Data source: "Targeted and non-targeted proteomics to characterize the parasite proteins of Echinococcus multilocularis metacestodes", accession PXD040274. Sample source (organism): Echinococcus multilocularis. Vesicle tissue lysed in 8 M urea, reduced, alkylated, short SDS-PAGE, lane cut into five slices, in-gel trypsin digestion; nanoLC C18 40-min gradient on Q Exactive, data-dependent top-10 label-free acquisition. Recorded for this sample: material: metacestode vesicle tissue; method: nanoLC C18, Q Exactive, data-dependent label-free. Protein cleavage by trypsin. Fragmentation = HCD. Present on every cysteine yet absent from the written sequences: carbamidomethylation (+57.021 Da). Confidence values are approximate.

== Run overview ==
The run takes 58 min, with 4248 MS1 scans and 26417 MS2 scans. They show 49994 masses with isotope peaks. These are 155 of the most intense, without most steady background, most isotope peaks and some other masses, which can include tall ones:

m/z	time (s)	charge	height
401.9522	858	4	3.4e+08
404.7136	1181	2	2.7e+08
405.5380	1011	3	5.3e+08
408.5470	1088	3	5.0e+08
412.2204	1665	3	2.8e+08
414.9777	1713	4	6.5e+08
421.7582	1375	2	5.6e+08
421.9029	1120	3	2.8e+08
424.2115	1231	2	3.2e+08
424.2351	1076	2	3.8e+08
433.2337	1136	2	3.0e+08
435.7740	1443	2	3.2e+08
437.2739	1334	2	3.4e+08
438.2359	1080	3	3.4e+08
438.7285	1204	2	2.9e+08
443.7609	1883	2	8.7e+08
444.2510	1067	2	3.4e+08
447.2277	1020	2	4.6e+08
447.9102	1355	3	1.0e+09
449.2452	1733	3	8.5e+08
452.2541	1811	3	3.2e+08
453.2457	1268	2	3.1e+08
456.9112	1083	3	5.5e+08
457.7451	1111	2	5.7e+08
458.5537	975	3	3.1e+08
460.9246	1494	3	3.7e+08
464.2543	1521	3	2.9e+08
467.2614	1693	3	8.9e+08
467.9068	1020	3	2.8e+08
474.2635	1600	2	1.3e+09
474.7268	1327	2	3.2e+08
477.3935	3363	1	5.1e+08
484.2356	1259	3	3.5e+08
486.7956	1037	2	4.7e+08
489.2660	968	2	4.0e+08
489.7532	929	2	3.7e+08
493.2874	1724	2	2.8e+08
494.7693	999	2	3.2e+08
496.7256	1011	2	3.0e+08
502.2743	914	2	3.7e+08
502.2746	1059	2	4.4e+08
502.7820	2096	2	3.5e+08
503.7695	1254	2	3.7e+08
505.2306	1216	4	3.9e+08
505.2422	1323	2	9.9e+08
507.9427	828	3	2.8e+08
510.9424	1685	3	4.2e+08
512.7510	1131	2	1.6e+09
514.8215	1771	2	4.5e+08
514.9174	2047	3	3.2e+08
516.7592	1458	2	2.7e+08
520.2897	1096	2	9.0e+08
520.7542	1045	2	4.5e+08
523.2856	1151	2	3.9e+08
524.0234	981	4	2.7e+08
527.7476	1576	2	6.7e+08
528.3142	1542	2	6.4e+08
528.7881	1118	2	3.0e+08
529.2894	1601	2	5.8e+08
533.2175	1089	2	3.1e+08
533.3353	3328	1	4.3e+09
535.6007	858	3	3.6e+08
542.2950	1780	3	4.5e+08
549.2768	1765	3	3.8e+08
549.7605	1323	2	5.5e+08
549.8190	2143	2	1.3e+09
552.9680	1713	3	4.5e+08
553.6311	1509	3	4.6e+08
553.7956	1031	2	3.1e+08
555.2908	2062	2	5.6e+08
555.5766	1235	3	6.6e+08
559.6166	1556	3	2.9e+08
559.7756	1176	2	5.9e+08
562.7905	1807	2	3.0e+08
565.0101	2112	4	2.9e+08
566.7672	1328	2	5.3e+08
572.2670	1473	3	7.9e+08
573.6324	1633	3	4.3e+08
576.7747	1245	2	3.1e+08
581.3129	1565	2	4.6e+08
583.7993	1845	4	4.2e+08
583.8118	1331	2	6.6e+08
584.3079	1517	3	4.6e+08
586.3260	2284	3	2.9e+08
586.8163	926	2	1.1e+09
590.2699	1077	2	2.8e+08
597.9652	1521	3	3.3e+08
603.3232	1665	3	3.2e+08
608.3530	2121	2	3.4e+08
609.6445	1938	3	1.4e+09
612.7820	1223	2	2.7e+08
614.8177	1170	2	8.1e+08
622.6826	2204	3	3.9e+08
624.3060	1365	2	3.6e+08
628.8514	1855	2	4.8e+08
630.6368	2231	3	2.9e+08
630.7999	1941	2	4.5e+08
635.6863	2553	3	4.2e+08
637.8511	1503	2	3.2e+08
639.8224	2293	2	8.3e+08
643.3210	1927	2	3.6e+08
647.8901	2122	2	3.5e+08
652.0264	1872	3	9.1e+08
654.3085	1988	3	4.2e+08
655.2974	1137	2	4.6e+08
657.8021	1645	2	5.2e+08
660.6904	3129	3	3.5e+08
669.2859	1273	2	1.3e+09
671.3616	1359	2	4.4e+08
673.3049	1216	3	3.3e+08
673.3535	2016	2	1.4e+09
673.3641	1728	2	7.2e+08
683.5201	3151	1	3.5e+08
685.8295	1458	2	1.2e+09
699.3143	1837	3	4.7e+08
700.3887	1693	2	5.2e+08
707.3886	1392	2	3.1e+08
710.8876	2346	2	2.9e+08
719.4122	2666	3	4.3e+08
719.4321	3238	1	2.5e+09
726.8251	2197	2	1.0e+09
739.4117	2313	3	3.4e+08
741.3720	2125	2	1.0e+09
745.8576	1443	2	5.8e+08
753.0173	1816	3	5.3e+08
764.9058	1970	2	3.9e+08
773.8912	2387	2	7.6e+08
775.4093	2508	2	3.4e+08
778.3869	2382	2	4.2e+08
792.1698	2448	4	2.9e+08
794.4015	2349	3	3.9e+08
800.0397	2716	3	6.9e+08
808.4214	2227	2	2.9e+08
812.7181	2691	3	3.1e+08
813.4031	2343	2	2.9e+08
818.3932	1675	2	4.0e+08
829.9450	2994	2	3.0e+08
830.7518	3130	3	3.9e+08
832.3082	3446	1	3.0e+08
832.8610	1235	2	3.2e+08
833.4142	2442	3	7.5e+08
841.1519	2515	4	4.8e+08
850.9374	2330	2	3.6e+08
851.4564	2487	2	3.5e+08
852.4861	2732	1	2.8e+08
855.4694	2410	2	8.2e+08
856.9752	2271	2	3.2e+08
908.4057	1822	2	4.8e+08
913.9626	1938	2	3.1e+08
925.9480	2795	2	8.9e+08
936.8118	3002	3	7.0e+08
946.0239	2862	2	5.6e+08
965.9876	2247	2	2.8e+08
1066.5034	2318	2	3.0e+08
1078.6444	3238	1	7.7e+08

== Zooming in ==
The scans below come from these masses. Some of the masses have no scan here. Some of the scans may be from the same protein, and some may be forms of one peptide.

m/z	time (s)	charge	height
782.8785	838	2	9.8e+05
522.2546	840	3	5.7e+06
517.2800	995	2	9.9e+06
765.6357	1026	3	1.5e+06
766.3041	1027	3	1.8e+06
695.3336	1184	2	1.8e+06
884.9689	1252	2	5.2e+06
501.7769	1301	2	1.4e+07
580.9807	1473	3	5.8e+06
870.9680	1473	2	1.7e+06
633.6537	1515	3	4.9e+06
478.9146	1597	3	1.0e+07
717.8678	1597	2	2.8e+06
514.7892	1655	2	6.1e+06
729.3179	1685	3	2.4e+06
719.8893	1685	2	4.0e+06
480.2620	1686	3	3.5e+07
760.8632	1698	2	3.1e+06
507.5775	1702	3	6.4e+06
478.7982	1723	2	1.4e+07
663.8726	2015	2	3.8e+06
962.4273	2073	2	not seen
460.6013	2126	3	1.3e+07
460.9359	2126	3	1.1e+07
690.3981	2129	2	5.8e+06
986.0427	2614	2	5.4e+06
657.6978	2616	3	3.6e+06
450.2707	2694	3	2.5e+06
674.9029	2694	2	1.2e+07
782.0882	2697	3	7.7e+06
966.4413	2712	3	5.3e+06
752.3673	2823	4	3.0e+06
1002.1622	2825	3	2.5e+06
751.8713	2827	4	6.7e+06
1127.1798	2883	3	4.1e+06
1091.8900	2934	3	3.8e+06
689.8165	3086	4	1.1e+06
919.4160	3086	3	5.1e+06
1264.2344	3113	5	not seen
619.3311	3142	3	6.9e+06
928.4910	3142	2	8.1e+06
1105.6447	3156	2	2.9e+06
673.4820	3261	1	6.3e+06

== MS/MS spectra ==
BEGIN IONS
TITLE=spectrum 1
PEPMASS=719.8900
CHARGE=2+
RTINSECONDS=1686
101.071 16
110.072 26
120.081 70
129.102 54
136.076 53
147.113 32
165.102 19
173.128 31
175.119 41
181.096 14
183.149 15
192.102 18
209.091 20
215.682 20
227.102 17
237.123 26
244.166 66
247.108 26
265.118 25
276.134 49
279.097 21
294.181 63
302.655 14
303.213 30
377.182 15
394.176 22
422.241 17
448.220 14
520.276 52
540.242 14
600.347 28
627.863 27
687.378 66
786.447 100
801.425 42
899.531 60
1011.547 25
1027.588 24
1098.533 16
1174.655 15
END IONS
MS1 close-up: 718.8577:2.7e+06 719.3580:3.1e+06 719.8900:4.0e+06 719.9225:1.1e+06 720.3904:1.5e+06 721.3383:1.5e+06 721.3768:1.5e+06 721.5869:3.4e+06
Best hit: YTFQIVSPAEKR
Confidence in the match: almost certain, 99%
Other possibilities: none
Protein: DCC interacting protein 13 beta (EmuJ_000769900, A0A068Y5Q7)
Fragment ions:
175.119 → y1
303.213 → y2
600.347 → y5
687.378 → y6
786.447 → y7
899.531 → y8
1027.588 → y9
1174.655 → y10
265.118 → b2
540.242 → b4
247.108 → b2-18
394.176 → b3-18
237.123 → a2
276.134 → int. FQ
377.182 → int. TFQ
101.071 → imm Q
120.081 → imm F
136.076 → imm Y

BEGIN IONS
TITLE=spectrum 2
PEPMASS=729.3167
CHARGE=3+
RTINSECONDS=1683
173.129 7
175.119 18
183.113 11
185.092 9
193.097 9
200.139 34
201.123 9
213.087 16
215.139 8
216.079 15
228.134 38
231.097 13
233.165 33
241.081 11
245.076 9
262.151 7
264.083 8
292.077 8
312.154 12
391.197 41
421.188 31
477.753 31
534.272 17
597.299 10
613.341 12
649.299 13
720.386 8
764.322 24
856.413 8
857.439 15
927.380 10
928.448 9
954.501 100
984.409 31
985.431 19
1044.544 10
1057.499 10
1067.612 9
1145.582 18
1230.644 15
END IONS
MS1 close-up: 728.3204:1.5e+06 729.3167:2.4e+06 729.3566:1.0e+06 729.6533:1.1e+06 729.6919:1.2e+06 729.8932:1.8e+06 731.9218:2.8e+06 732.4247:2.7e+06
Best hit: FICMETTEDEAEDHTISR via the M+2 peak
Confidence in the match: highly likely, 85%
Other possibilities: none
Protein: Titin (A0A0S4MK01)
Fragment ions:
175.119 → y1
262.151 → y2
613.341 → y5
928.448 → y8
1057.499 → y9
421.188 → b3
233.165 → a2

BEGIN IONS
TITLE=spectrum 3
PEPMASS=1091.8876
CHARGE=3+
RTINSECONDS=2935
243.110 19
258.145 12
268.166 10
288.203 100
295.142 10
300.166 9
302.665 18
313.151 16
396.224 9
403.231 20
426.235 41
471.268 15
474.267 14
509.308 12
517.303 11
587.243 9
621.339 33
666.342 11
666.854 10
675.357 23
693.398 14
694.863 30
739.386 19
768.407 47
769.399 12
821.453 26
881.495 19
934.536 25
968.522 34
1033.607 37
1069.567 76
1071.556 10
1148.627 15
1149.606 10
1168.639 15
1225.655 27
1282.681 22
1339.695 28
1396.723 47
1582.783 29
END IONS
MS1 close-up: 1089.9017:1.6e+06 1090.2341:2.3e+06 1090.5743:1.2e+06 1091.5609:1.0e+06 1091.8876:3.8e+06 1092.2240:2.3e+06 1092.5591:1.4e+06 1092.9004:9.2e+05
Best hit: LPSQPGLQLVDNSGAAAAGEGGGGVTSLFFADLR via the M+1 peak
Confidence in the match: almost certain, 98%
Other possibilities: none
Protein: DCC interacting protein 13 beta (EmuJ_000769900, A0A068Y5Q7)
Fragment ions:
288.203 → y2
403.231 → y3
474.267 → y4
621.339 → y5
768.407 → y6
881.495 → y7
968.522 → y8
1069.567 → y9
1168.639 → y10
1225.655 → y11
1282.681 → y12
1339.695 → y13
1396.723 → y14
1582.783 → y16
426.235 → b4
693.398 → b7
821.453 → b8
934.536 → b9
1033.607 → b10
1148.627 → b11
258.145 → int. GVT
268.166 → int. PGL
295.142 → int. PSQ-18
313.151 → int. PSQ
396.224 → int. QPGL
509.308 → int. PGLQL

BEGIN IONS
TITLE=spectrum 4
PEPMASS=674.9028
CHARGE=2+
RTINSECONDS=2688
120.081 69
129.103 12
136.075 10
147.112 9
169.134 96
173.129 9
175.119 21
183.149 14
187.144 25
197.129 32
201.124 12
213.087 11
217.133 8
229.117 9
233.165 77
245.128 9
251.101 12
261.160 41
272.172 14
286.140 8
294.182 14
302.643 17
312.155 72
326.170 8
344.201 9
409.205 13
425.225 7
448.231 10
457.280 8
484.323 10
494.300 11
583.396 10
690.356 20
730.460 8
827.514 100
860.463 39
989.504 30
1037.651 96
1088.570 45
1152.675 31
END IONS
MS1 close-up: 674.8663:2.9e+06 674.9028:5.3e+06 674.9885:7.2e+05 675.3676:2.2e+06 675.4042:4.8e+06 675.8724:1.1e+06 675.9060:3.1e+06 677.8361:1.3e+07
Best hit: PVDPLPFVLVPR
Confidence in the match: almost certain, 99%
Other possibilities: none
Protein: DCC interacting protein 13 beta (EmuJ_000769900, A0A068Y5Q7)
Fragment ions:
175.119 → y1
272.172 → y2
484.323 → y4
583.396 → y5
730.460 → y6
827.514 → y7
1037.651 → y9
1152.675 → y10
197.129 → b2
312.155 → b3
409.205 → b4
169.134 → a2
213.087 → int. DP
217.133 → int. PF-28
245.128 → int. PF
326.170 → int. DPL
457.280 → int. LPFV
120.081 → imm F

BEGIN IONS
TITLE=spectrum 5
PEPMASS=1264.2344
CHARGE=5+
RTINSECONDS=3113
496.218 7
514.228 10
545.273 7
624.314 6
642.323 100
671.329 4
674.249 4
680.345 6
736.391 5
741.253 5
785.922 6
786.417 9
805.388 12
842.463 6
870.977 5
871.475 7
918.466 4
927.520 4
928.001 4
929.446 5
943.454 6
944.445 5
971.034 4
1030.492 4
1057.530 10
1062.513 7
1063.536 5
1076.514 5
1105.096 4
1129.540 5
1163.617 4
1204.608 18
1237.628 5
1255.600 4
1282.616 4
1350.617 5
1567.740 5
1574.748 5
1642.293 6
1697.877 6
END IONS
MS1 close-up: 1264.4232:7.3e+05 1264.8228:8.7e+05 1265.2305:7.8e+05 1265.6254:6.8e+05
Best hit: none found

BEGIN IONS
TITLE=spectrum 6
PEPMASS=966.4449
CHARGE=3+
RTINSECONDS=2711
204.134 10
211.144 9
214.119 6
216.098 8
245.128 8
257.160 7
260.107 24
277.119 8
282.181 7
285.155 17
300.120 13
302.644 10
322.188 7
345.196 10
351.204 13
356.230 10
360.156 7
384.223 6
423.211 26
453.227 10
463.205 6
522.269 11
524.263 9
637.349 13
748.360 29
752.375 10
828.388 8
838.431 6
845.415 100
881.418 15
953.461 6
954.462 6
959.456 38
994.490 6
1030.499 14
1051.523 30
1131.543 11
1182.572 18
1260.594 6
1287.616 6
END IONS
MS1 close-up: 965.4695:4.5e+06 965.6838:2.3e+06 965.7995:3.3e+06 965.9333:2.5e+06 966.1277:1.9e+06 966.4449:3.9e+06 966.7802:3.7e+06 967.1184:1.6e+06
Best hit: SDPIAGDLHLCYFFETANPPEFAER via the M+1 peak
Confidence in the match: highly likely, 90%
Other possibilities: none
Protein: DCC interacting protein 13 beta (EmuJ_000769900, A0A068Y5Q7)
Fragment ions:
522.269 → y4
748.360 → y6
845.415 → y7
423.211 → y7^2
959.456 → y8
1030.499 → y9
1131.543 → y10
1260.594 → y11
300.120 → b3
828.388 → y7-17
211.144 → int. PI
277.119 → int. FE
282.181 → int. PIA
524.263 → int. LHLC

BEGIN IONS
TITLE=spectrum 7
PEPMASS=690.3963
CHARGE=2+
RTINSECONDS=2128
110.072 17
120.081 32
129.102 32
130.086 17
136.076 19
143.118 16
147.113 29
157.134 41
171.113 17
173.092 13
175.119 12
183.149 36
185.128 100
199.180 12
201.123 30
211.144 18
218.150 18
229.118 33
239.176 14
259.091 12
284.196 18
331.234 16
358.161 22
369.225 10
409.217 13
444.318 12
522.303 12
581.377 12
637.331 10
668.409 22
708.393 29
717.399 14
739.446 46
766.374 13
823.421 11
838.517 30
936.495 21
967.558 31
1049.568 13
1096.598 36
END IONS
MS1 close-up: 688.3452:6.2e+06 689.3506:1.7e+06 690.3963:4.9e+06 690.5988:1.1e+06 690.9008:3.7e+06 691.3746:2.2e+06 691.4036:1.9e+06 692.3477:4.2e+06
Best hit: LAVEEVASHILAK
Confidence in the match: almost certain, 99%
Other possibilities: none
Protein: DCC interacting protein 13 beta (EmuJ_000769900, A0A068Y5Q7)
Fragment ions:
147.113 → y1
218.150 → y2
331.234 → y3
444.318 → y4
581.377 → y5
668.409 → y6
739.446 → y7
838.517 → y8
967.558 → y9
1096.598 → y10
185.128 → b2
284.196 → b3
1049.568 → b10
129.102 → y1-18
130.086 → y1-17
201.123 → y2-17
157.134 → a2
143.118 → int. AV-28
171.113 → int. AV
229.118 → int. VE
259.091 → int. EE
358.161 → int. VEE
409.217 → int. ASHI
110.072 → imm H

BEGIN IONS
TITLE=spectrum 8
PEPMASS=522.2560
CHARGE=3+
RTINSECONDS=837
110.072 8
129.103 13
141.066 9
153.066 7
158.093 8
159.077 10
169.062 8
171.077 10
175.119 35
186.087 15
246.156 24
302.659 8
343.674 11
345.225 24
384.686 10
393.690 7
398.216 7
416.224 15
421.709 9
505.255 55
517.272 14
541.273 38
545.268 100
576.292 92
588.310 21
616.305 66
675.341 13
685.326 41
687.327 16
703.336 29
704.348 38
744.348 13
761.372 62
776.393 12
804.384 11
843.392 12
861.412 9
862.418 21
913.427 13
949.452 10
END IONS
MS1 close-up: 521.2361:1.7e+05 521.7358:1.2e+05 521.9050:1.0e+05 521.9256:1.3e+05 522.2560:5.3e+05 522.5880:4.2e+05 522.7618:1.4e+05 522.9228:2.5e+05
Best hit: RATSEASTGQACVAR
Confidence in the match: almost certain, 99%
Other possibilities: none
Protein: DCC interacting protein 13 beta (EmuJ_000769900, A0A068Y5Q7)
Fragment ions:
175.119 → y1
246.156 → y2
345.225 → y3
505.255 → y4
576.292 → y5
704.348 → y6
761.372 → y7
862.418 → y8
949.452 → y9
416.224 → b4
545.268 → b5
616.305 → b6
703.336 → b7
804.384 → b8
861.412 → b9
158.093 → y1-17
687.327 → y6-17
744.348 → y7-17
398.216 → b4-18
685.326 → b7-18
393.690 → b8-18^2
843.392 → b9-18
517.272 → a5
588.310 → a6
675.341 → a7
776.393 → a8
141.066 → int. AS-18
159.077 → int. AS
186.087 → int. GQ

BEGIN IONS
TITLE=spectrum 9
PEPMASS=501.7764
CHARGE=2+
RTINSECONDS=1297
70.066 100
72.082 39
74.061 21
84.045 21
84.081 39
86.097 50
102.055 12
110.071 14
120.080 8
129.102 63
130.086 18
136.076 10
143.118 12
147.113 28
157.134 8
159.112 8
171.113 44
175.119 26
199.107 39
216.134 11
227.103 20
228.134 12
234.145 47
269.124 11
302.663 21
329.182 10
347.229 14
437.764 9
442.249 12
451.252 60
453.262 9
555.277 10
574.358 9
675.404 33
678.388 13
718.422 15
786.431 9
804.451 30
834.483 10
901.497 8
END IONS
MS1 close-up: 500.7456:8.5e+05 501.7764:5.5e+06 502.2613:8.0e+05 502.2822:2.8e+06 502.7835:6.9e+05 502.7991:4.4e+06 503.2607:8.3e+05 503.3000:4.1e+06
Best hit: TPETNLLSK
Confidence in the match: almost certain, 99%
Other possibilities: none
Protein: DCC interacting protein 13 beta (EmuJ_000769900, A0A068Y5Q7)
Fragment ions:
147.113 → y1
234.145 → y2
347.229 → y3
574.358 → y5
675.404 → y6
804.451 → y7
901.497 → y8
451.252 → y8^2
199.107 → b2
129.102 → y1-18
130.086 → y1-17
216.134 → y2-18
786.431 → y7-18
442.249 → y8-18^2
74.061 → a1
171.113 → a2
227.103 → int. PE
228.134 → int. NL
329.182 → int. TNL
555.277 → int. PETNL
70.066 → imm P
84.045 → imm E-18
84.081 → imm K-17
86.097 → imm L/I
102.055 → imm E

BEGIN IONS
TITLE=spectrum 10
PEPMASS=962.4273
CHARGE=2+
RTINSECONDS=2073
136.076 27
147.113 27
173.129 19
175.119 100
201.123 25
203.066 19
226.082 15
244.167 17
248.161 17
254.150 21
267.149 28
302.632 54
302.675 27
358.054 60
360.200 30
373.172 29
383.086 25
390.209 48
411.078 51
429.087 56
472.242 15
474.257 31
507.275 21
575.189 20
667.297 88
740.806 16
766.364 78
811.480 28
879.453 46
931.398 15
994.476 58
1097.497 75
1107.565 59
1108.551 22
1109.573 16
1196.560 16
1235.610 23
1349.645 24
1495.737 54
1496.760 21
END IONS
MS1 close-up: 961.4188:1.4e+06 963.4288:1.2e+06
Best hit: SDENENQLDIVCFANR
Confidence in the match: almost certain, 99%
Other possibilities: none
Protein: Nuclear pore complex protein nup88 (EmuJ_000939500, A0A068YHL7)
Fragment ions:
175.119 → y1
360.200 → y3
507.275 → y4
667.297 → y5
766.364 → y6
879.453 → y7
994.476 → y8
1107.565 → y9
1235.610 → y10
1349.645 → y11
203.066 → b2
575.189 → b5

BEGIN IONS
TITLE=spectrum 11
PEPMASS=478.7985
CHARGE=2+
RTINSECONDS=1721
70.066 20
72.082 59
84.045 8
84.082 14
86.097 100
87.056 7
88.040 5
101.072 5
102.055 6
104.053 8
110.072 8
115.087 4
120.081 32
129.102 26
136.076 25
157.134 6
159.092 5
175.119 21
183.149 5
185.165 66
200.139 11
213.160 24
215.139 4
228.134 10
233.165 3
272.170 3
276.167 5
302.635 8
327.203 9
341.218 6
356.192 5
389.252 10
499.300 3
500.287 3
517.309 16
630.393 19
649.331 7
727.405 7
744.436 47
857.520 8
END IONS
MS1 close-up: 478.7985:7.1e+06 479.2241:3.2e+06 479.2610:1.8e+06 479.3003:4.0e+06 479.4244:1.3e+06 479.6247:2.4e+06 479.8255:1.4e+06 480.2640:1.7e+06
Best hit: VLNLQLTR
Confidence in the match: almost certain, 99%
Other possibilities: none
Protein: DCC interacting protein 13 beta (EmuJ_000769900, A0A068Y5Q7)
Fragment ions:
175.119 → y1
276.167 → y2
389.252 → y3
517.309 → y4
630.393 → y5
744.436 → y6
857.520 → y7
213.160 → b2
327.203 → b3
499.300 → y4-18
500.287 → y4-17
727.405 → y6-17
185.165 → a2
200.139 → int. LN-28
215.139 → int. LT
228.134 → int. LN
341.218 → int. LNL
356.192 → int. NLQ
72.082 → imm V
84.045 → imm Q-17
86.097 → imm L/I
87.056 → imm N
101.072 → imm Q

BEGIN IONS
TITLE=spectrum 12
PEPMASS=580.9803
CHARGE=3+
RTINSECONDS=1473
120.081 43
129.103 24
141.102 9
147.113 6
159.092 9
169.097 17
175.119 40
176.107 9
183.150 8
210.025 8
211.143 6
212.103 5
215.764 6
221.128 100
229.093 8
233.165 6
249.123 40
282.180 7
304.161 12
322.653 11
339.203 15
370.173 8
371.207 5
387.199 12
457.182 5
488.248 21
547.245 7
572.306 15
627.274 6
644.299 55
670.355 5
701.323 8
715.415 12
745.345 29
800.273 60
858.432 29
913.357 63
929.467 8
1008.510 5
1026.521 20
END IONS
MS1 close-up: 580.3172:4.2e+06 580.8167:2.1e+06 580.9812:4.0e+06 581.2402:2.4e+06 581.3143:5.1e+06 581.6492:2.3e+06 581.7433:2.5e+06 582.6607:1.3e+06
Best hit: FTKPLQPALTPNEER
Confidence in the match: almost certain, 99%
Other possibilities: none
Protein: Titin (A0A0S4MK01)
Fragment ions:
175.119 → y1
304.161 → y2
547.245 → y4
644.299 → y5
322.653 → y5^2
745.345 → y6
858.432 → y7
929.467 → y8
1026.521 → y9
249.123 → b2
715.415 → b6
627.274 → y5-17
1008.510 → y9-18
221.128 → a2
141.102 → int. PA-28
169.097 → int. PA
183.150 → int. PL-28
211.143 → int. PL
212.103 → int. PN
282.180 → int. PAL
339.203 → int. PLQ
120.081 → imm F

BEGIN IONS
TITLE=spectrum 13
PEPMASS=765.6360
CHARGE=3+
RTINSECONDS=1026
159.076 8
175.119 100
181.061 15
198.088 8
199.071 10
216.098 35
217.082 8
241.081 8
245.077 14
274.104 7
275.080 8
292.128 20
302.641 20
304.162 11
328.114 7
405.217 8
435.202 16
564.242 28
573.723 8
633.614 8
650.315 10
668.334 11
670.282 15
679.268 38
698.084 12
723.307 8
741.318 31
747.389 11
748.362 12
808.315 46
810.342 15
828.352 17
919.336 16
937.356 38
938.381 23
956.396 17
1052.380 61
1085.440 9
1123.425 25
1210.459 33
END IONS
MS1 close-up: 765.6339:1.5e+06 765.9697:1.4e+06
Best hit: SQTSHEASQESADEEDEMER
Confidence in the match: almost certain, 99%
Other possibilities: none
Protein: DCC interacting protein 13 beta (EmuJ_000769900, A0A068Y5Q7)
Fragment ions:
175.119 → y1
304.162 → y2
435.202 → y3
564.242 → y4
679.268 → y5
808.315 → y6
937.356 → y7
1052.380 → y8
1123.425 → y9
1210.459 → y10
216.098 → b2
670.282 → b6
741.318 → b7
828.352 → b8
956.396 → b9
1085.440 → b10
919.336 → y7-18
198.088 → b2-18
199.071 → b2-17
723.307 → b7-18
810.342 → b8-18
938.381 → b9-18
159.076 → int. AS
217.082 → int. ES
245.077 → int. DE
274.104 → int. SAD

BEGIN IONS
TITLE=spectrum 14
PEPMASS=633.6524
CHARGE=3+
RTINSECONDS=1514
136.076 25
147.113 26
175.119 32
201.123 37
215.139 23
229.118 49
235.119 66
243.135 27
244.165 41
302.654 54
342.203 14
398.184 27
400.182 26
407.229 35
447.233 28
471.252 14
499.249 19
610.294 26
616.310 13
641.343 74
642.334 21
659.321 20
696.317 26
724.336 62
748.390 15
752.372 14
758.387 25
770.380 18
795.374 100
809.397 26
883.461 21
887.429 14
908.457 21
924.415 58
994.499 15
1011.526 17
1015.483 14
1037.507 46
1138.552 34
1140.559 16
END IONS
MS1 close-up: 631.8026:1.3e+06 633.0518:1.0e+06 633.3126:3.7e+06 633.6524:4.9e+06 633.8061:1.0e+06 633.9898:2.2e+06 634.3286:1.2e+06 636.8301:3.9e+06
Best hit: not identified
Some peaks fit a peptide that may have been co-isolated: LDLEANYTNGR (2+), giving y1 175.119, b2 229.118, b3 342.203, y4 447.233, y5 610.294, y6 724.336, y7 795.374, y8 924.415, y9 1037.507

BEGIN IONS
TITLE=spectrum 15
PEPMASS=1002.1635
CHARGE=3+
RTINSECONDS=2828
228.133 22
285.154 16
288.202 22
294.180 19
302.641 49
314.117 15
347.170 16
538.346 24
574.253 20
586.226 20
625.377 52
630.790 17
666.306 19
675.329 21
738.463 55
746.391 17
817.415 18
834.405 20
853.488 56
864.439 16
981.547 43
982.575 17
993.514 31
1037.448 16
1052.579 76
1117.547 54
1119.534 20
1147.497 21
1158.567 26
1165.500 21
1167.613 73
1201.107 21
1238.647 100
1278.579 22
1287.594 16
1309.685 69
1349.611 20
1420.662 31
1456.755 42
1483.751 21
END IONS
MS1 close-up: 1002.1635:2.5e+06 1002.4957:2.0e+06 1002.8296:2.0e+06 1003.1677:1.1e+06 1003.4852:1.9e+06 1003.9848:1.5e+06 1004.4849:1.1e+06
Best hit: EAMSNAPHAQQLAAQFAADAQDISHLLR
Confidence in the match: almost certain, 99%
Other possibilities: none
Protein: DCC interacting protein 13 beta (EmuJ_000769900, A0A068Y5Q7)
Fragment ions:
288.202 → y2
538.346 → y4
625.377 → y5
738.463 → y6
853.488 → y7
981.547 → y8
1052.579 → y9
1167.613 → y10
1238.647 → y11
1309.685 → y12
1456.755 → y13
1201.107 → y22^2
1037.448 → b10
1165.500 → b11
1278.579 → b12
1349.611 → b13
1420.662 → b14
314.117 → b3-18
586.226 → b6-18
1147.497 → b11-18
574.253 → b11-18^2
630.790 → b12-18^2
666.306 → b13-18^2
347.170 → int. AQF

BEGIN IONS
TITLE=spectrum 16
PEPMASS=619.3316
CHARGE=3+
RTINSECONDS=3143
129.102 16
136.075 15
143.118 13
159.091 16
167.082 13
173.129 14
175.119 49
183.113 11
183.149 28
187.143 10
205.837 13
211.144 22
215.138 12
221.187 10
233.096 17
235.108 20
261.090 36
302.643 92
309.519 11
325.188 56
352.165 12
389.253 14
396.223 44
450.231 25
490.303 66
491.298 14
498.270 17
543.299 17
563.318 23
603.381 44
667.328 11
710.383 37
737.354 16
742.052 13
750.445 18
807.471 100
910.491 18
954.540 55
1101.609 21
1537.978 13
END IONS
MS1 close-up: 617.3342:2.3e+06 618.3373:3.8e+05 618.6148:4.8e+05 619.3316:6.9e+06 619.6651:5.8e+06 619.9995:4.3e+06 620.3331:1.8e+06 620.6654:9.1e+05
Best hit: EMVPLNAFFGFLTTLR
Confidence in the match: almost certain, 99%
Other possibilities: none
Protein: DCC interacting protein 13 beta (EmuJ_000769900, A0A068Y5Q7)
Fragment ions:
175.119 → y1
389.253 → y3
490.303 → y4
603.381 → y5
750.445 → y6
807.471 → y7
954.540 → y8
1101.609 → y9
261.090 → b2
233.096 → a2
183.149 → int. PL-28
187.143 → int. LT-28
211.144 → int. PL
215.138 → int. LT
325.188 → int. PLN
352.165 → int. FFG
396.223 → int. PLNA

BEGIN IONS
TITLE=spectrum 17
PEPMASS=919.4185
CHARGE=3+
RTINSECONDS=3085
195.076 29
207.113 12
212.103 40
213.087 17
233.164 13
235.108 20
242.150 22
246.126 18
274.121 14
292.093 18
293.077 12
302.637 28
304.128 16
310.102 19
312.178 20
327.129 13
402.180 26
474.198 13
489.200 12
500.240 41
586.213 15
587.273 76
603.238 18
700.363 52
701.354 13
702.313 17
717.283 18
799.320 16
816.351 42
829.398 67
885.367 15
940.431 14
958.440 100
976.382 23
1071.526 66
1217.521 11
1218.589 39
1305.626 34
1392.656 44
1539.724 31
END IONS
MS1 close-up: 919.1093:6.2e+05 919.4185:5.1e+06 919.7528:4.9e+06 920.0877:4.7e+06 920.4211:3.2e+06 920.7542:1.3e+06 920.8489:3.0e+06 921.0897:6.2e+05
Best hit: NPDFENVCLQFSSFLEELSGMHR
Confidence in the match: highly likely, 95%
Other possibilities: PNDFENVCLQFSSFLEELSGMHR (less likely, 5%)
Protein: DCC interacting protein 13 beta (EmuJ_000769900, A0A068Y5Q7)
Fragment ions, taking the likeliest candidate:
312.178 → y2
500.240 → y4
587.273 → y5
829.398 → y7
958.440 → y8
1071.526 → y9
1218.589 → y10
1305.626 → y11
1392.656 → y12
1539.724 → y13
212.103 → b2
327.129 → b3
474.198 → b4
603.238 → b5
717.283 → b6
816.351 → b7
976.382 → b8
1217.521 → b10
940.431 → y8-18
195.076 → b2-17
310.102 → b3-17
586.213 → b5-17
799.320 → b7-17
207.113 → int. FS-28
213.087 → int. PD
235.108 → int. FS
242.150 → int. LQ
246.126 → int. CL-28
274.121 → int. CL
402.180 → int. CLQ
489.200 → int. PDFE
702.313 → int. PDFENV

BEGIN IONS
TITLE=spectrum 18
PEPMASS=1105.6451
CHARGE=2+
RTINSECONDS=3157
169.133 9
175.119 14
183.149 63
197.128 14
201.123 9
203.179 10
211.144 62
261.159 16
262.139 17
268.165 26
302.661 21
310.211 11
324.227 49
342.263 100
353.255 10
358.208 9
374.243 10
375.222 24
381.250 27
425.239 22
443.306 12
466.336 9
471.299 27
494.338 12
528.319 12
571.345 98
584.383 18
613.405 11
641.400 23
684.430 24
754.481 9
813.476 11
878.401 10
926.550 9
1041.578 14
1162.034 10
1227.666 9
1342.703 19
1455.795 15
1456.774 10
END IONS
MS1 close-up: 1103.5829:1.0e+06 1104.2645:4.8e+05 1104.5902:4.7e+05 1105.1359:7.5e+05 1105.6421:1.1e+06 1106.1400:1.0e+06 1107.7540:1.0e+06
Best hit: GIPILFLIDSVDLELPVLDK via the M+1 peak
Confidence in the match: almost certain, 99%
Other possibilities: none
Protein: Nuclear pore complex protein nup88 (EmuJ_000939500, A0A068YHL7)
Fragment ions:
262.139 → y2
375.222 → y3
571.345 → y5
684.430 → y6
813.476 → y7
926.550 → y8
1041.578 → y9
1227.666 → y11
1342.703 → y12
1455.795 → y13
268.165 → b3
381.250 → b4
494.338 → b5
641.400 → b6
754.481 → b7
353.255 → a4
466.336 → a5
613.405 → a6
310.211 → int. LPV
324.227 → int. IPI
374.243 → int. ILF
425.239 → int. PVLD
471.299 → int. PILF
584.383 → int. PILFL

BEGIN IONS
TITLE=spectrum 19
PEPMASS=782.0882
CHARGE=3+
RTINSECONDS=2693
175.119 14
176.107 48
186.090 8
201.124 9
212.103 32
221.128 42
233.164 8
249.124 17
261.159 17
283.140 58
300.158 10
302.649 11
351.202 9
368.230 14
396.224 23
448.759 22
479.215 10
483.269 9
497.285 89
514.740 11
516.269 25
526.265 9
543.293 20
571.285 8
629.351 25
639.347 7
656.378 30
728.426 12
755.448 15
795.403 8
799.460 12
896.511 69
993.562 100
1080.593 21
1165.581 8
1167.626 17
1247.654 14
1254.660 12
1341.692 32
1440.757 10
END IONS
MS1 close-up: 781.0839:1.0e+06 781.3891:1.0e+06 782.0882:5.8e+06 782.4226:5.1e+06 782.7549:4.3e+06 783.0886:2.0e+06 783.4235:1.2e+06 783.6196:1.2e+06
Best hit: FTPNAIFLVSSSSPPAVLGHFR
Confidence in the match: almost certain, 99%
Other possibilities: none
Protein: DCC interacting protein 13 beta (EmuJ_000769900, A0A068Y5Q7)
Fragment ions:
175.119 → y1
516.269 → y4
629.351 → y5
728.426 → y6
799.460 → y7
896.511 → y8
448.759 → y8^2
993.562 → y9
497.285 → y9^2
1080.593 → y10
1167.626 → y11
1254.660 → y12
1341.692 → y13
1440.757 → y14
249.124 → b2
221.128 → a2
212.103 → int. PN
233.164 → int. IF-28
261.159 → int. IF
283.140 → int. PNA
396.224 → int. PNAI
543.293 → int. PNAIF
656.378 → int. PNAIFL

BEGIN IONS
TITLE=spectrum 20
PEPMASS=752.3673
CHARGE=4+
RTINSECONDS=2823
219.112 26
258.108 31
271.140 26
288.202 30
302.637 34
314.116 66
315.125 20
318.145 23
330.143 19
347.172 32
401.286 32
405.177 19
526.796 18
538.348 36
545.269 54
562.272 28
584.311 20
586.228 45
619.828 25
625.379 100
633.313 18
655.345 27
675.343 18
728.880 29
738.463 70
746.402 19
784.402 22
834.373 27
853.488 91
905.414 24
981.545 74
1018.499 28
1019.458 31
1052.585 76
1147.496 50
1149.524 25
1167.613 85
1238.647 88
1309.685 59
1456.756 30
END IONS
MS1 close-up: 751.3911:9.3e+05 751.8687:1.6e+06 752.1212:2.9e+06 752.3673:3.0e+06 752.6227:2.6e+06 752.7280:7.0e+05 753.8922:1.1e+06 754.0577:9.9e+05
Best hit: EAMSNAPHAQQLAAQ[Deamidated]FAADAQDISHLLR via the M+1 peak
Confidence in the match: about even, 40%
Other possibilities: EAMSNAPHAQQLAAQFAADAQDISHLLR via the M+2 peak (less likely, 20%); EAMSN[Deamidated]APHAQQLAAQFAADAQDISHLLR via the M+1 peak (less likely, 10%); EAMSNAPHAQQ[Deamidated]LAAQFAADAQDISHLLR via the M+1 peak (less likely, 10%)
Protein: DCC interacting protein 13 beta (EmuJ_000769900, A0A068Y5Q7), if the peptide is right
Fragment ions, taking the likeliest candidate:
288.202 → y2
401.286 → y3
538.348 → y4
625.379 → y5
738.463 → y6
853.488 → y7
981.545 → y8
1052.585 → y9
526.796 → y9^2
1167.613 → y10
584.311 → y10^2
1238.647 → y11
619.828 → y11^2
1309.685 → y12
655.345 → y12^2
1456.756 → y13
728.880 → y13^2
784.402 → y14-18^2
314.116 → b3-18
586.228 → b6-18
1147.496 → b11-18
219.112 → int. FA
258.108 → int. AAD
405.177 → int. FAAD
562.272 → int. PHAQQ

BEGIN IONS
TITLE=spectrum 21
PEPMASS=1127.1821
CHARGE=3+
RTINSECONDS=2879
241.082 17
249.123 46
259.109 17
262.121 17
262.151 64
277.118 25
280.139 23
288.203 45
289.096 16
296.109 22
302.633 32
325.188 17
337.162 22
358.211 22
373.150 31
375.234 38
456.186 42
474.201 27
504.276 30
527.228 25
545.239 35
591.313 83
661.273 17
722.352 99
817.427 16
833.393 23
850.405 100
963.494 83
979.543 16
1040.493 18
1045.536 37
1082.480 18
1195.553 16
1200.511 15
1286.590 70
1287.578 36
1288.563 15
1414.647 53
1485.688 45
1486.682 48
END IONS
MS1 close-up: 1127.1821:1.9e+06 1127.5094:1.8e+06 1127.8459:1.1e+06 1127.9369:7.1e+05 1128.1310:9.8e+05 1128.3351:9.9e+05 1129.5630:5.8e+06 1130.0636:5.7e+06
Best hit: EFNTACSYIHQAQETLAQCYLQMSEISR via the M+1 peak
Confidence in the match: highly likely, 90%
Other possibilities: none
Protein: DCC interacting protein 13 beta (EmuJ_000769900, A0A068Y5Q7)
Fragment ions:
262.151 → y2
375.234 → y3
504.276 → y4
591.313 → y5
722.352 → y6
850.405 → y7
963.494 → y8
1286.590 → y10
1414.647 → y11
1485.688 → y12
277.118 → b2
358.211 → y3-17
833.393 → y7-17
259.109 → b2-18
373.150 → b3-18
474.201 → b4-18
545.239 → b5-18
249.123 → a2
262.121 → int. FN
289.096 → int. QC
337.162 → int. HQA
1486.682 → y12 M+1

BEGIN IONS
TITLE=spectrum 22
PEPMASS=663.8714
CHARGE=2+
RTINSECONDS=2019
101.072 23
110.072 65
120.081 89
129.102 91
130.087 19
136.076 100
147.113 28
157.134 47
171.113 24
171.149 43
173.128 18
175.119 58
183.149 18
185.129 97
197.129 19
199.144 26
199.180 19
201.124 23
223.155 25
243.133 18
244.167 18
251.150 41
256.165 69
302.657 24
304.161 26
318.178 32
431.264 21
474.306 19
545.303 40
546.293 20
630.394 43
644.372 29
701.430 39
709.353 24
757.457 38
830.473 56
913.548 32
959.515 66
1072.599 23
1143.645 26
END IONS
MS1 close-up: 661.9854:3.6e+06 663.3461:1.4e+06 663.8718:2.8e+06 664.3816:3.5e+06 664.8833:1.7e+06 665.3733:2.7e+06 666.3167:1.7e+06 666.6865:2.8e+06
Best hit: GDLGAGVLVNLNGK
Confidence in the match: almost certain, 98%
Other possibilities: none
Protein: DCC interacting protein 13 beta (EmuJ_000769900, A0A068Y5Q7)
Fragment ions:
147.113 → y1
318.178 → y3
431.264 → y4
545.303 → y5
644.372 → y6
757.457 → y7
913.548 → y9
129.102 → y1-18
130.087 → y1-17

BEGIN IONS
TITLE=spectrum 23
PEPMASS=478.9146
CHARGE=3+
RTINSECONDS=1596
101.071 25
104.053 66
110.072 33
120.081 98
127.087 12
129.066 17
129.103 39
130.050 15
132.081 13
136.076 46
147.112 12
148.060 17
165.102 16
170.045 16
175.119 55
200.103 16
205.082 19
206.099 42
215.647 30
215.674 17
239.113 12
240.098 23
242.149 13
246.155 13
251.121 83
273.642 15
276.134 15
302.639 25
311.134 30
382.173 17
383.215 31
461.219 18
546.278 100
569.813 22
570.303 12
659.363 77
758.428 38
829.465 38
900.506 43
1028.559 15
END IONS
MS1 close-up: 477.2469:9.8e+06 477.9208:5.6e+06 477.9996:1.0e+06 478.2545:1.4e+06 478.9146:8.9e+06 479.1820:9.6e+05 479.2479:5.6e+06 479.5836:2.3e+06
Best hit: MFQQAAVIYHAR
Confidence in the match: almost certain, 99%
Other possibilities: none
Protein: DCC interacting protein 13 beta (EmuJ_000769900, A0A068Y5Q7)
Fragment ions:
175.119 → y1
246.155 → y2
383.215 → y3
546.278 → y4
273.642 → y4^2
659.363 → y5
758.428 → y6
829.465 → y7
900.506 → y8
1028.559 → y9
570.303 → y10-17^2
251.121 → a2
200.103 → int. QA
242.149 → int. AAV
276.134 → int. FQ
101.071 → imm Q
104.053 → imm M
110.072 → imm H
120.081 → imm F
136.076 → imm Y

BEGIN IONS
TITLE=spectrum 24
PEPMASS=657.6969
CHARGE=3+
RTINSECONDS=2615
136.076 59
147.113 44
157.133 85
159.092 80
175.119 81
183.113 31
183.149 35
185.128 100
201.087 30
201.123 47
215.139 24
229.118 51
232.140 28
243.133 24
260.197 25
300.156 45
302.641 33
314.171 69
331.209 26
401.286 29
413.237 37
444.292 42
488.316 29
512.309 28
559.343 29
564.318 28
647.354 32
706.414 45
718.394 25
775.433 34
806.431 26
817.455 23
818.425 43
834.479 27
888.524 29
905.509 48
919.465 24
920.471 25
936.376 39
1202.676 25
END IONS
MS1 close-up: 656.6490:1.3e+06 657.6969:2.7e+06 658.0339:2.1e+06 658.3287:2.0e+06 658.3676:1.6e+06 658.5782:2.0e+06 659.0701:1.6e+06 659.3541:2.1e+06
Best hit: IAEVVEQPSLAQFAEVIK
Confidence in the match: almost certain, 99%
Other possibilities: none
Protein: DCC interacting protein 13 beta (EmuJ_000769900, A0A068Y5Q7)
Fragment ions:
147.113 → y1
260.197 → y2
559.343 → y5
706.414 → y6
834.479 → y7
905.509 → y8
1202.676 → y11
185.128 → b2
314.171 → b3
413.237 → b4
512.309 → b5
157.133 → a2
300.156 → int. AEV

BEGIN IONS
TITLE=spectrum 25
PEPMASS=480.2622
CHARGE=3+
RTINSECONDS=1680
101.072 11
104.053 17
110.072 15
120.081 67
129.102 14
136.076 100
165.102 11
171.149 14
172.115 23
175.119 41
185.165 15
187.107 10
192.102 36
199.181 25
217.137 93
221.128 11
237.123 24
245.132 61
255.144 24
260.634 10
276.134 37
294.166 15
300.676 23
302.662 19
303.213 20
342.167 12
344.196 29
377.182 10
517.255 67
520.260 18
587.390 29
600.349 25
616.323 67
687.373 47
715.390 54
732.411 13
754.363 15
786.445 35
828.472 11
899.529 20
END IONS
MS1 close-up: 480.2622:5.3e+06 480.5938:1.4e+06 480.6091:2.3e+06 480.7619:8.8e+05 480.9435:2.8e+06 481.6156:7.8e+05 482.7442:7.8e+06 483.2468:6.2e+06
Same neutral mass as scan 1, in a different charge state and at about the same time. Recurring here: that scan's y1, y2, y5, y6, y7 and y8.
Best hit: YTFQIVSPAEKR
Confidence in the match: almost certain, 99%
Other possibilities: none
Protein: DCC interacting protein 13 beta (EmuJ_000769900, A0A068Y5Q7)
Fragment ions:
175.119 → y1
303.213 → y2
600.349 → y5
300.676 → y5^2
687.373 → y6
344.196 → y6^2
786.445 → y7
899.529 → y8
237.123 → a2
377.182 → int. TFQ
101.072 → imm Q
120.081 → imm F
136.076 → imm Y

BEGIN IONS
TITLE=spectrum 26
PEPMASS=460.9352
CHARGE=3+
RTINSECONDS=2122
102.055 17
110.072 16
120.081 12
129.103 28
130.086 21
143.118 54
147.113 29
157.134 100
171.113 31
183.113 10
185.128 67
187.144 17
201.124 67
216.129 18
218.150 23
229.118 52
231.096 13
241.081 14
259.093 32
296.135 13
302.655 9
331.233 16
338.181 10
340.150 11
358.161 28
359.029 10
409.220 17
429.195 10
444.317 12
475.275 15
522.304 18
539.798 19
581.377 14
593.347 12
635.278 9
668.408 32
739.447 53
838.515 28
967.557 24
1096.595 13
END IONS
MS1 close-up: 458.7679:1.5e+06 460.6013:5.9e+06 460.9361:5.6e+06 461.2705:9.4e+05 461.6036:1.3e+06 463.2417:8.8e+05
Best hit: LAVEEVASHILAK via the M+1 peak
Confidence in the match: almost certain, 99%
Other possibilities: none
Protein: DCC interacting protein 13 beta (EmuJ_000769900, A0A068Y5Q7)
Fragment ions:
147.113 → y1
218.150 → y2
331.233 → y3
444.317 → y4
581.377 → y5
668.408 → y6
739.447 → y7
838.515 → y8
967.557 → y9
1096.595 → y10
185.128 → b2
129.103 → y1-18
130.086 → y1-17
201.124 → y2-17
475.275 → y9-18^2
539.798 → y10-18^2
157.134 → a2
143.118 → int. AV-28
171.113 → int. AV
229.118 → int. VE
231.096 → int. EE-28
241.081 → int. EE-18
259.093 → int. EE
296.135 → int. ASH
338.181 → int. SHI
340.150 → int. VEE-18
358.161 → int. VEE
409.220 → int. ASHI
429.195 → int. AVEE
102.055 → imm E
110.072 → imm H

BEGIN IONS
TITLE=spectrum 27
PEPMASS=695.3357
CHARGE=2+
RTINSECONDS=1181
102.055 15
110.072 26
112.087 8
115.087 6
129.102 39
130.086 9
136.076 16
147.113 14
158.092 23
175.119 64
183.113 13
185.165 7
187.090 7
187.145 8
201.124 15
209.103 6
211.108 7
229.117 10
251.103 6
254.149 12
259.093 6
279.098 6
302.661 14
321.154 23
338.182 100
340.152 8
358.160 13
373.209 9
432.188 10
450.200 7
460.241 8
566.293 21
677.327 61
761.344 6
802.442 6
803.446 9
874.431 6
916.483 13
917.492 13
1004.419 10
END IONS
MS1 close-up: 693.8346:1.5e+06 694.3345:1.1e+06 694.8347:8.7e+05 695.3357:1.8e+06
Best hit: LSALNEEGDSPEK via the M+1 peak
Confidence in the match: highly likely, 90%
Other possibilities: none
Protein: DCC interacting protein 13 beta (EmuJ_000769900, A0A068Y5Q7)
Fragment ions:
147.113 → y1
373.209 → y3
460.241 → y4
1004.419 → y9
201.124 → b2
129.102 → y1-18
130.086 → y1-17
183.113 → b2-18
254.149 → b3-18
102.055 → imm E

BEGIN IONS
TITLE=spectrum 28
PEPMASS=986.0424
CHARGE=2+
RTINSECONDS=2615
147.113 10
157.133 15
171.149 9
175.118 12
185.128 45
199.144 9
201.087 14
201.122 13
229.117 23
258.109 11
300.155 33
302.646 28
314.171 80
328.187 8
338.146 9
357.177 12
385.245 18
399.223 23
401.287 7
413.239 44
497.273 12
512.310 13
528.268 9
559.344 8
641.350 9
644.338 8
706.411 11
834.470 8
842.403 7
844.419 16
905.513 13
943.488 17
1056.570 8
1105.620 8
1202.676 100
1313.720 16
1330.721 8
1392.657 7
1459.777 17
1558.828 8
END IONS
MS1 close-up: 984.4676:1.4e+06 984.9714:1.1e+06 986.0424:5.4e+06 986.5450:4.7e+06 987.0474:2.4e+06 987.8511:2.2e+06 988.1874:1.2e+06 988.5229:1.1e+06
Same neutral mass as scan 24, in a different charge state and at about the same time. Shared peaks include scan 24's b4, b5, y1, y5, y6, y7, y8 and y11.
Best hit: IAEVVEQPSLAQFAEVIK
Confidence in the match: almost certain, 99%
Other possibilities: none
Protein: DCC interacting protein 13 beta (EmuJ_000769900, A0A068Y5Q7)
Fragment ions:
147.113 → y1
559.344 → y5
706.411 → y6
834.470 → y7
905.513 → y8
1105.620 → y10
1202.676 → y11
1459.777 → y13
185.128 → b2
314.171 → b3
413.239 → b4
512.310 → b5
641.350 → b6
1313.720 → y12-17
157.133 → a2
385.245 → a4
171.149 → int. VV-28
199.144 → int. VV
201.087 → int. AE
201.122 → int. SL
229.117 → int. EV
258.109 → int. EQ
300.155 → int. AEV
328.187 → int. EVV
357.177 → int. VEQ
399.223 → int. AEVV
497.273 → int. PSLAQ
644.338 → int. PSLAQF

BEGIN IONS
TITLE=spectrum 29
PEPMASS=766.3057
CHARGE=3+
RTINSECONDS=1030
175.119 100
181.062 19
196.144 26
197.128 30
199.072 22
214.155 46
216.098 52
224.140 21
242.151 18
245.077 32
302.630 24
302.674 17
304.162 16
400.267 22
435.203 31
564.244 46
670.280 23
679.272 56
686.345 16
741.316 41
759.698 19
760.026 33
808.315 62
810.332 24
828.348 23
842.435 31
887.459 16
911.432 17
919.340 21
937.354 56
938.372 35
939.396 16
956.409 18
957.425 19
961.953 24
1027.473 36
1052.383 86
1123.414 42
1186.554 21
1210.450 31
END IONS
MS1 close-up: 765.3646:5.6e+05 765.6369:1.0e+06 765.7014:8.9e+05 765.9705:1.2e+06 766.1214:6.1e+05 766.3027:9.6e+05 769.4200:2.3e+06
Best hit: SQTSHEASQESADEEDEMER via the M+2 peak
Confidence in the match: almost certain, 99%
Other possibilities: none
Protein: DCC interacting protein 13 beta (EmuJ_000769900, A0A068Y5Q7)
Fragment ions:
175.119 → y1
304.162 → y2
435.203 → y3
564.244 → y4
679.272 → y5
808.315 → y6
937.354 → y7
1052.383 → y8
1123.414 → y9
1210.450 → y10
216.098 → b2
670.280 → b6
741.316 → b7
828.348 → b8
956.409 → b9
919.340 → y7-18
199.072 → b2-17
810.332 → b8-18
245.077 → int. DE

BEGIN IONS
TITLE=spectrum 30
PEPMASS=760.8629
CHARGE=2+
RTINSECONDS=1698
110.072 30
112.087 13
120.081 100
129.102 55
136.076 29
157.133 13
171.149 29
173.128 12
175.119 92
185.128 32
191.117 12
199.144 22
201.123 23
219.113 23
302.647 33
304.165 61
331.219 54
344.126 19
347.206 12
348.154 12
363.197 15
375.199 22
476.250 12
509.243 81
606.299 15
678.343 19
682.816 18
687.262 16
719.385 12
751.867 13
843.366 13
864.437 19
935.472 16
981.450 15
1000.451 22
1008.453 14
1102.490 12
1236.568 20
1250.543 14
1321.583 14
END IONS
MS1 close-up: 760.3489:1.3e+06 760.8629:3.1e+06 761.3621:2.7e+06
Best hit: GVFAEPMDIDDRR
Confidence in the match: almost certain, 99%
Other possibilities: none
Protein: DCC interacting protein 13 beta (EmuJ_000769900, A0A068Y5Q7)
Fragment ions:
175.119 → y1
331.219 → y2
509.243 → y8^2
682.816 → y11^2
304.165 → b3
375.199 → b4
1000.451 → y8-17
129.102 → a2
347.206 → a4
191.117 → int. FA-28
219.113 → int. FA
344.126 → int. PMD
348.154 → int. FAE
687.262 → int. PMDIDD
112.087 → imm R-17
120.081 → imm F

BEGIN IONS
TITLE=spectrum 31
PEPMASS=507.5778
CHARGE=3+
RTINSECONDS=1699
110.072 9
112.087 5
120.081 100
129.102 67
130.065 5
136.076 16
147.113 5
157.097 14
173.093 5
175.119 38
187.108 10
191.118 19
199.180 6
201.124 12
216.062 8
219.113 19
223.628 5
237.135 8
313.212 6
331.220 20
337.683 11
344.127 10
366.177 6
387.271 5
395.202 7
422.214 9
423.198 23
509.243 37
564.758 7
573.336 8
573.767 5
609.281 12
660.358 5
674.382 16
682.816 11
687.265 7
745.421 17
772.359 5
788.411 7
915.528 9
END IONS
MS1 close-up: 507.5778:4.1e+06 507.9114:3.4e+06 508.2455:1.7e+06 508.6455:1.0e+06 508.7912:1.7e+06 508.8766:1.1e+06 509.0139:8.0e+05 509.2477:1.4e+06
The same neutral mass as scan 30, at another charge and at about the same time. Shared peaks include that scan's y1, y2, y8^2 and y11^2.
Best hit: GVFAEPMDIDDRR
Confidence in the match: almost certain, 99%
Other possibilities: none
Protein: DCC interacting protein 13 beta (EmuJ_000769900, A0A068Y5Q7)
Fragment ions:
175.119 → y1
331.220 → y2
223.628 → y3^2
337.683 → y5^2
509.243 → y8^2
573.767 → y9^2
609.281 → y10^2
682.816 → y11^2
157.097 → b2
313.212 → y2-18
772.359 → y6-17
564.758 → y9-18^2
129.102 → a2
191.118 → int. FA-28
219.113 → int. FA
344.127 → int. PMD
687.265 → int. PMDIDD
112.087 → imm R-17
120.081 → imm F

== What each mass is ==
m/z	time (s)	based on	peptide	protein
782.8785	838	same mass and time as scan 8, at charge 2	RATSEASTGQACVAR	DCC interacting protein 13 beta (A0A068Y5Q7)
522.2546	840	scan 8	RATSEASTGQACVAR	DCC interacting protein 13 beta (A0A068Y5Q7)
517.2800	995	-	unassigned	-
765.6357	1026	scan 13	SQTSHEASQESADEEDEMER	DCC interacting protein 13 beta (A0A068Y5Q7)
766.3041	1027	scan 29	SQTSHEASQESADEEDEMER via the M+2 peak	DCC interacting protein 13 beta (A0A068Y5Q7)
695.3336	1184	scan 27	LSALNEEGDSPEK via the M+1 peak	DCC interacting protein 13 beta (A0A068Y5Q7)
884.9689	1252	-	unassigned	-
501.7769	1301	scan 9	TPETNLLSK	DCC interacting protein 13 beta (A0A068Y5Q7)
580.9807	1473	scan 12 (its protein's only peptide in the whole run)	FTKPLQPALTPNEER	Titin (A0A0S4MK01) (rests on one peptide)
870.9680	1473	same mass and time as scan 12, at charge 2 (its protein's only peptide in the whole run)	FTKPLQPALTPNEER	Titin (A0A0S4MK01) (rests on one peptide)
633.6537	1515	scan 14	unassigned	-
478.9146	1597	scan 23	MFQQAAVIYHAR	DCC interacting protein 13 beta (A0A068Y5Q7)
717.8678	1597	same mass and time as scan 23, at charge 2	MFQQAAVIYHAR	DCC interacting protein 13 beta (A0A068Y5Q7)
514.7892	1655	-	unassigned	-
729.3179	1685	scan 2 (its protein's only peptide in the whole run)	FICMETTEDEAEDHTISR via the M+2 peak	Titin (A0A0S4MK01) (rests on one peptide)
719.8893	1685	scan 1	YTFQIVSPAEKR	DCC interacting protein 13 beta (A0A068Y5Q7)
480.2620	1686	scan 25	YTFQIVSPAEKR	DCC interacting protein 13 beta (A0A068Y5Q7)
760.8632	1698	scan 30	GVFAEPMDIDDRR	DCC interacting protein 13 beta (A0A068Y5Q7)
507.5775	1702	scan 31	GVFAEPMDIDDRR	DCC interacting protein 13 beta (A0A068Y5Q7)
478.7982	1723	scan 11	VLNLQLTR	DCC interacting protein 13 beta (A0A068Y5Q7)
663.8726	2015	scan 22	GDLGAGVLVNLNGK	DCC interacting protein 13 beta (A0A068Y5Q7)
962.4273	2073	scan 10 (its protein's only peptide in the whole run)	SDENENQLDIVCFANR	Nuclear pore complex protein nup88 (A0A068YHL7) (rests on one peptide)
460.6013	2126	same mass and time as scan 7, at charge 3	LAVEEVASHILAK	DCC interacting protein 13 beta (A0A068Y5Q7)
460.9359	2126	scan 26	LAVEEVASHILAK via the M+1 peak	DCC interacting protein 13 beta (A0A068Y5Q7)
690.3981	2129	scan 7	LAVEEVASHILAK	DCC interacting protein 13 beta (A0A068Y5Q7)
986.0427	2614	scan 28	IAEVVEQPSLAQFAEVIK	DCC interacting protein 13 beta (A0A068Y5Q7)
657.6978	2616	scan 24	IAEVVEQPSLAQFAEVIK	DCC interacting protein 13 beta (A0A068Y5Q7)
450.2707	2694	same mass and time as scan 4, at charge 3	PVDPLPFVLVPR	DCC interacting protein 13 beta (A0A068Y5Q7)
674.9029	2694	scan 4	PVDPLPFVLVPR	DCC interacting protein 13 beta (A0A068Y5Q7)
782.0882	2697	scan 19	FTPNAIFLVSSSSPPAVLGHFR	DCC interacting protein 13 beta (A0A068Y5Q7)
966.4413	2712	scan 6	SDPIAGDLHLCYFFETANPPEFAER via the M+1 peak	DCC interacting protein 13 beta (A0A068Y5Q7)
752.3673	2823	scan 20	EAMSNAPHAQQLAAQ[Deamidated]FAADAQDISHLLR via the M+1 peak (only a guess)	DCC interacting protein 13 beta (A0A068Y5Q7), if the peptide is right
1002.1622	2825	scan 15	EAMSNAPHAQQLAAQFAADAQDISHLLR	DCC interacting protein 13 beta (A0A068Y5Q7)
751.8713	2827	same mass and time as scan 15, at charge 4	EAMSNAPHAQQLAAQFAADAQDISHLLR	DCC interacting protein 13 beta (A0A068Y5Q7)
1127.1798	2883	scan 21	EFNTACSYIHQAQETLAQCYLQMSEISR via the M+1 peak	DCC interacting protein 13 beta (A0A068Y5Q7)
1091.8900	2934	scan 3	LPSQPGLQLVDNSGAAAAGEGGGGVTSLFFADLR via the M+1 peak	DCC interacting protein 13 beta (A0A068Y5Q7)
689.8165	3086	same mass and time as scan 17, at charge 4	NPDFENVCLQFSSFLEELSGMHR	DCC interacting protein 13 beta (A0A068Y5Q7)
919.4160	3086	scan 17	NPDFENVCLQFSSFLEELSGMHR	DCC interacting protein 13 beta (A0A068Y5Q7)
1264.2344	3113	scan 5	unassigned	-
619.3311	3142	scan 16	EMVPLNAFFGFLTTLR	DCC interacting protein 13 beta (A0A068Y5Q7)
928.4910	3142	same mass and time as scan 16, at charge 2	EMVPLNAFFGFLTTLR	DCC interacting protein 13 beta (A0A068Y5Q7)
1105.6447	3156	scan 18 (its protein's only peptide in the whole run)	GIPILFLIDSVDLELPVLDK via the M+1 peak	Nuclear pore complex protein nup88 (A0A068YHL7) (rests on one peptide)
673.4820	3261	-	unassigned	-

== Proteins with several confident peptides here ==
- Scans 1, 3, 4, 6, 7, 8, 9, 11, 13, 15, 16, 17, 19, 21, 22, 23, 24, 25, 26, 27, 28, 29, 30 and 31: 19 peptides of DCC interacting protein 13 beta (EmuJ_000769900, A0A068Y5Q7). These scans cover residues 8-63, 76-98, 115-148, 193-204, 213-228, 234-251, 299-307, 341-379, 446-477, 542-591 and 626-671 of its 745 residues. Scan 20 may belong here too.
- Scans 2 and 12: 2 peptides of Titin (A0A0S4MK01). These scans cover residues 3645-3659 and 10040-10057 of its 11193 residues.
- Scans 10 and 18: 2 peptides of Nuclear pore complex protein nup88 (EmuJ_000939500, A0A068YHL7). These scans cover residues 306-321 and 349-368 of its 805 residues.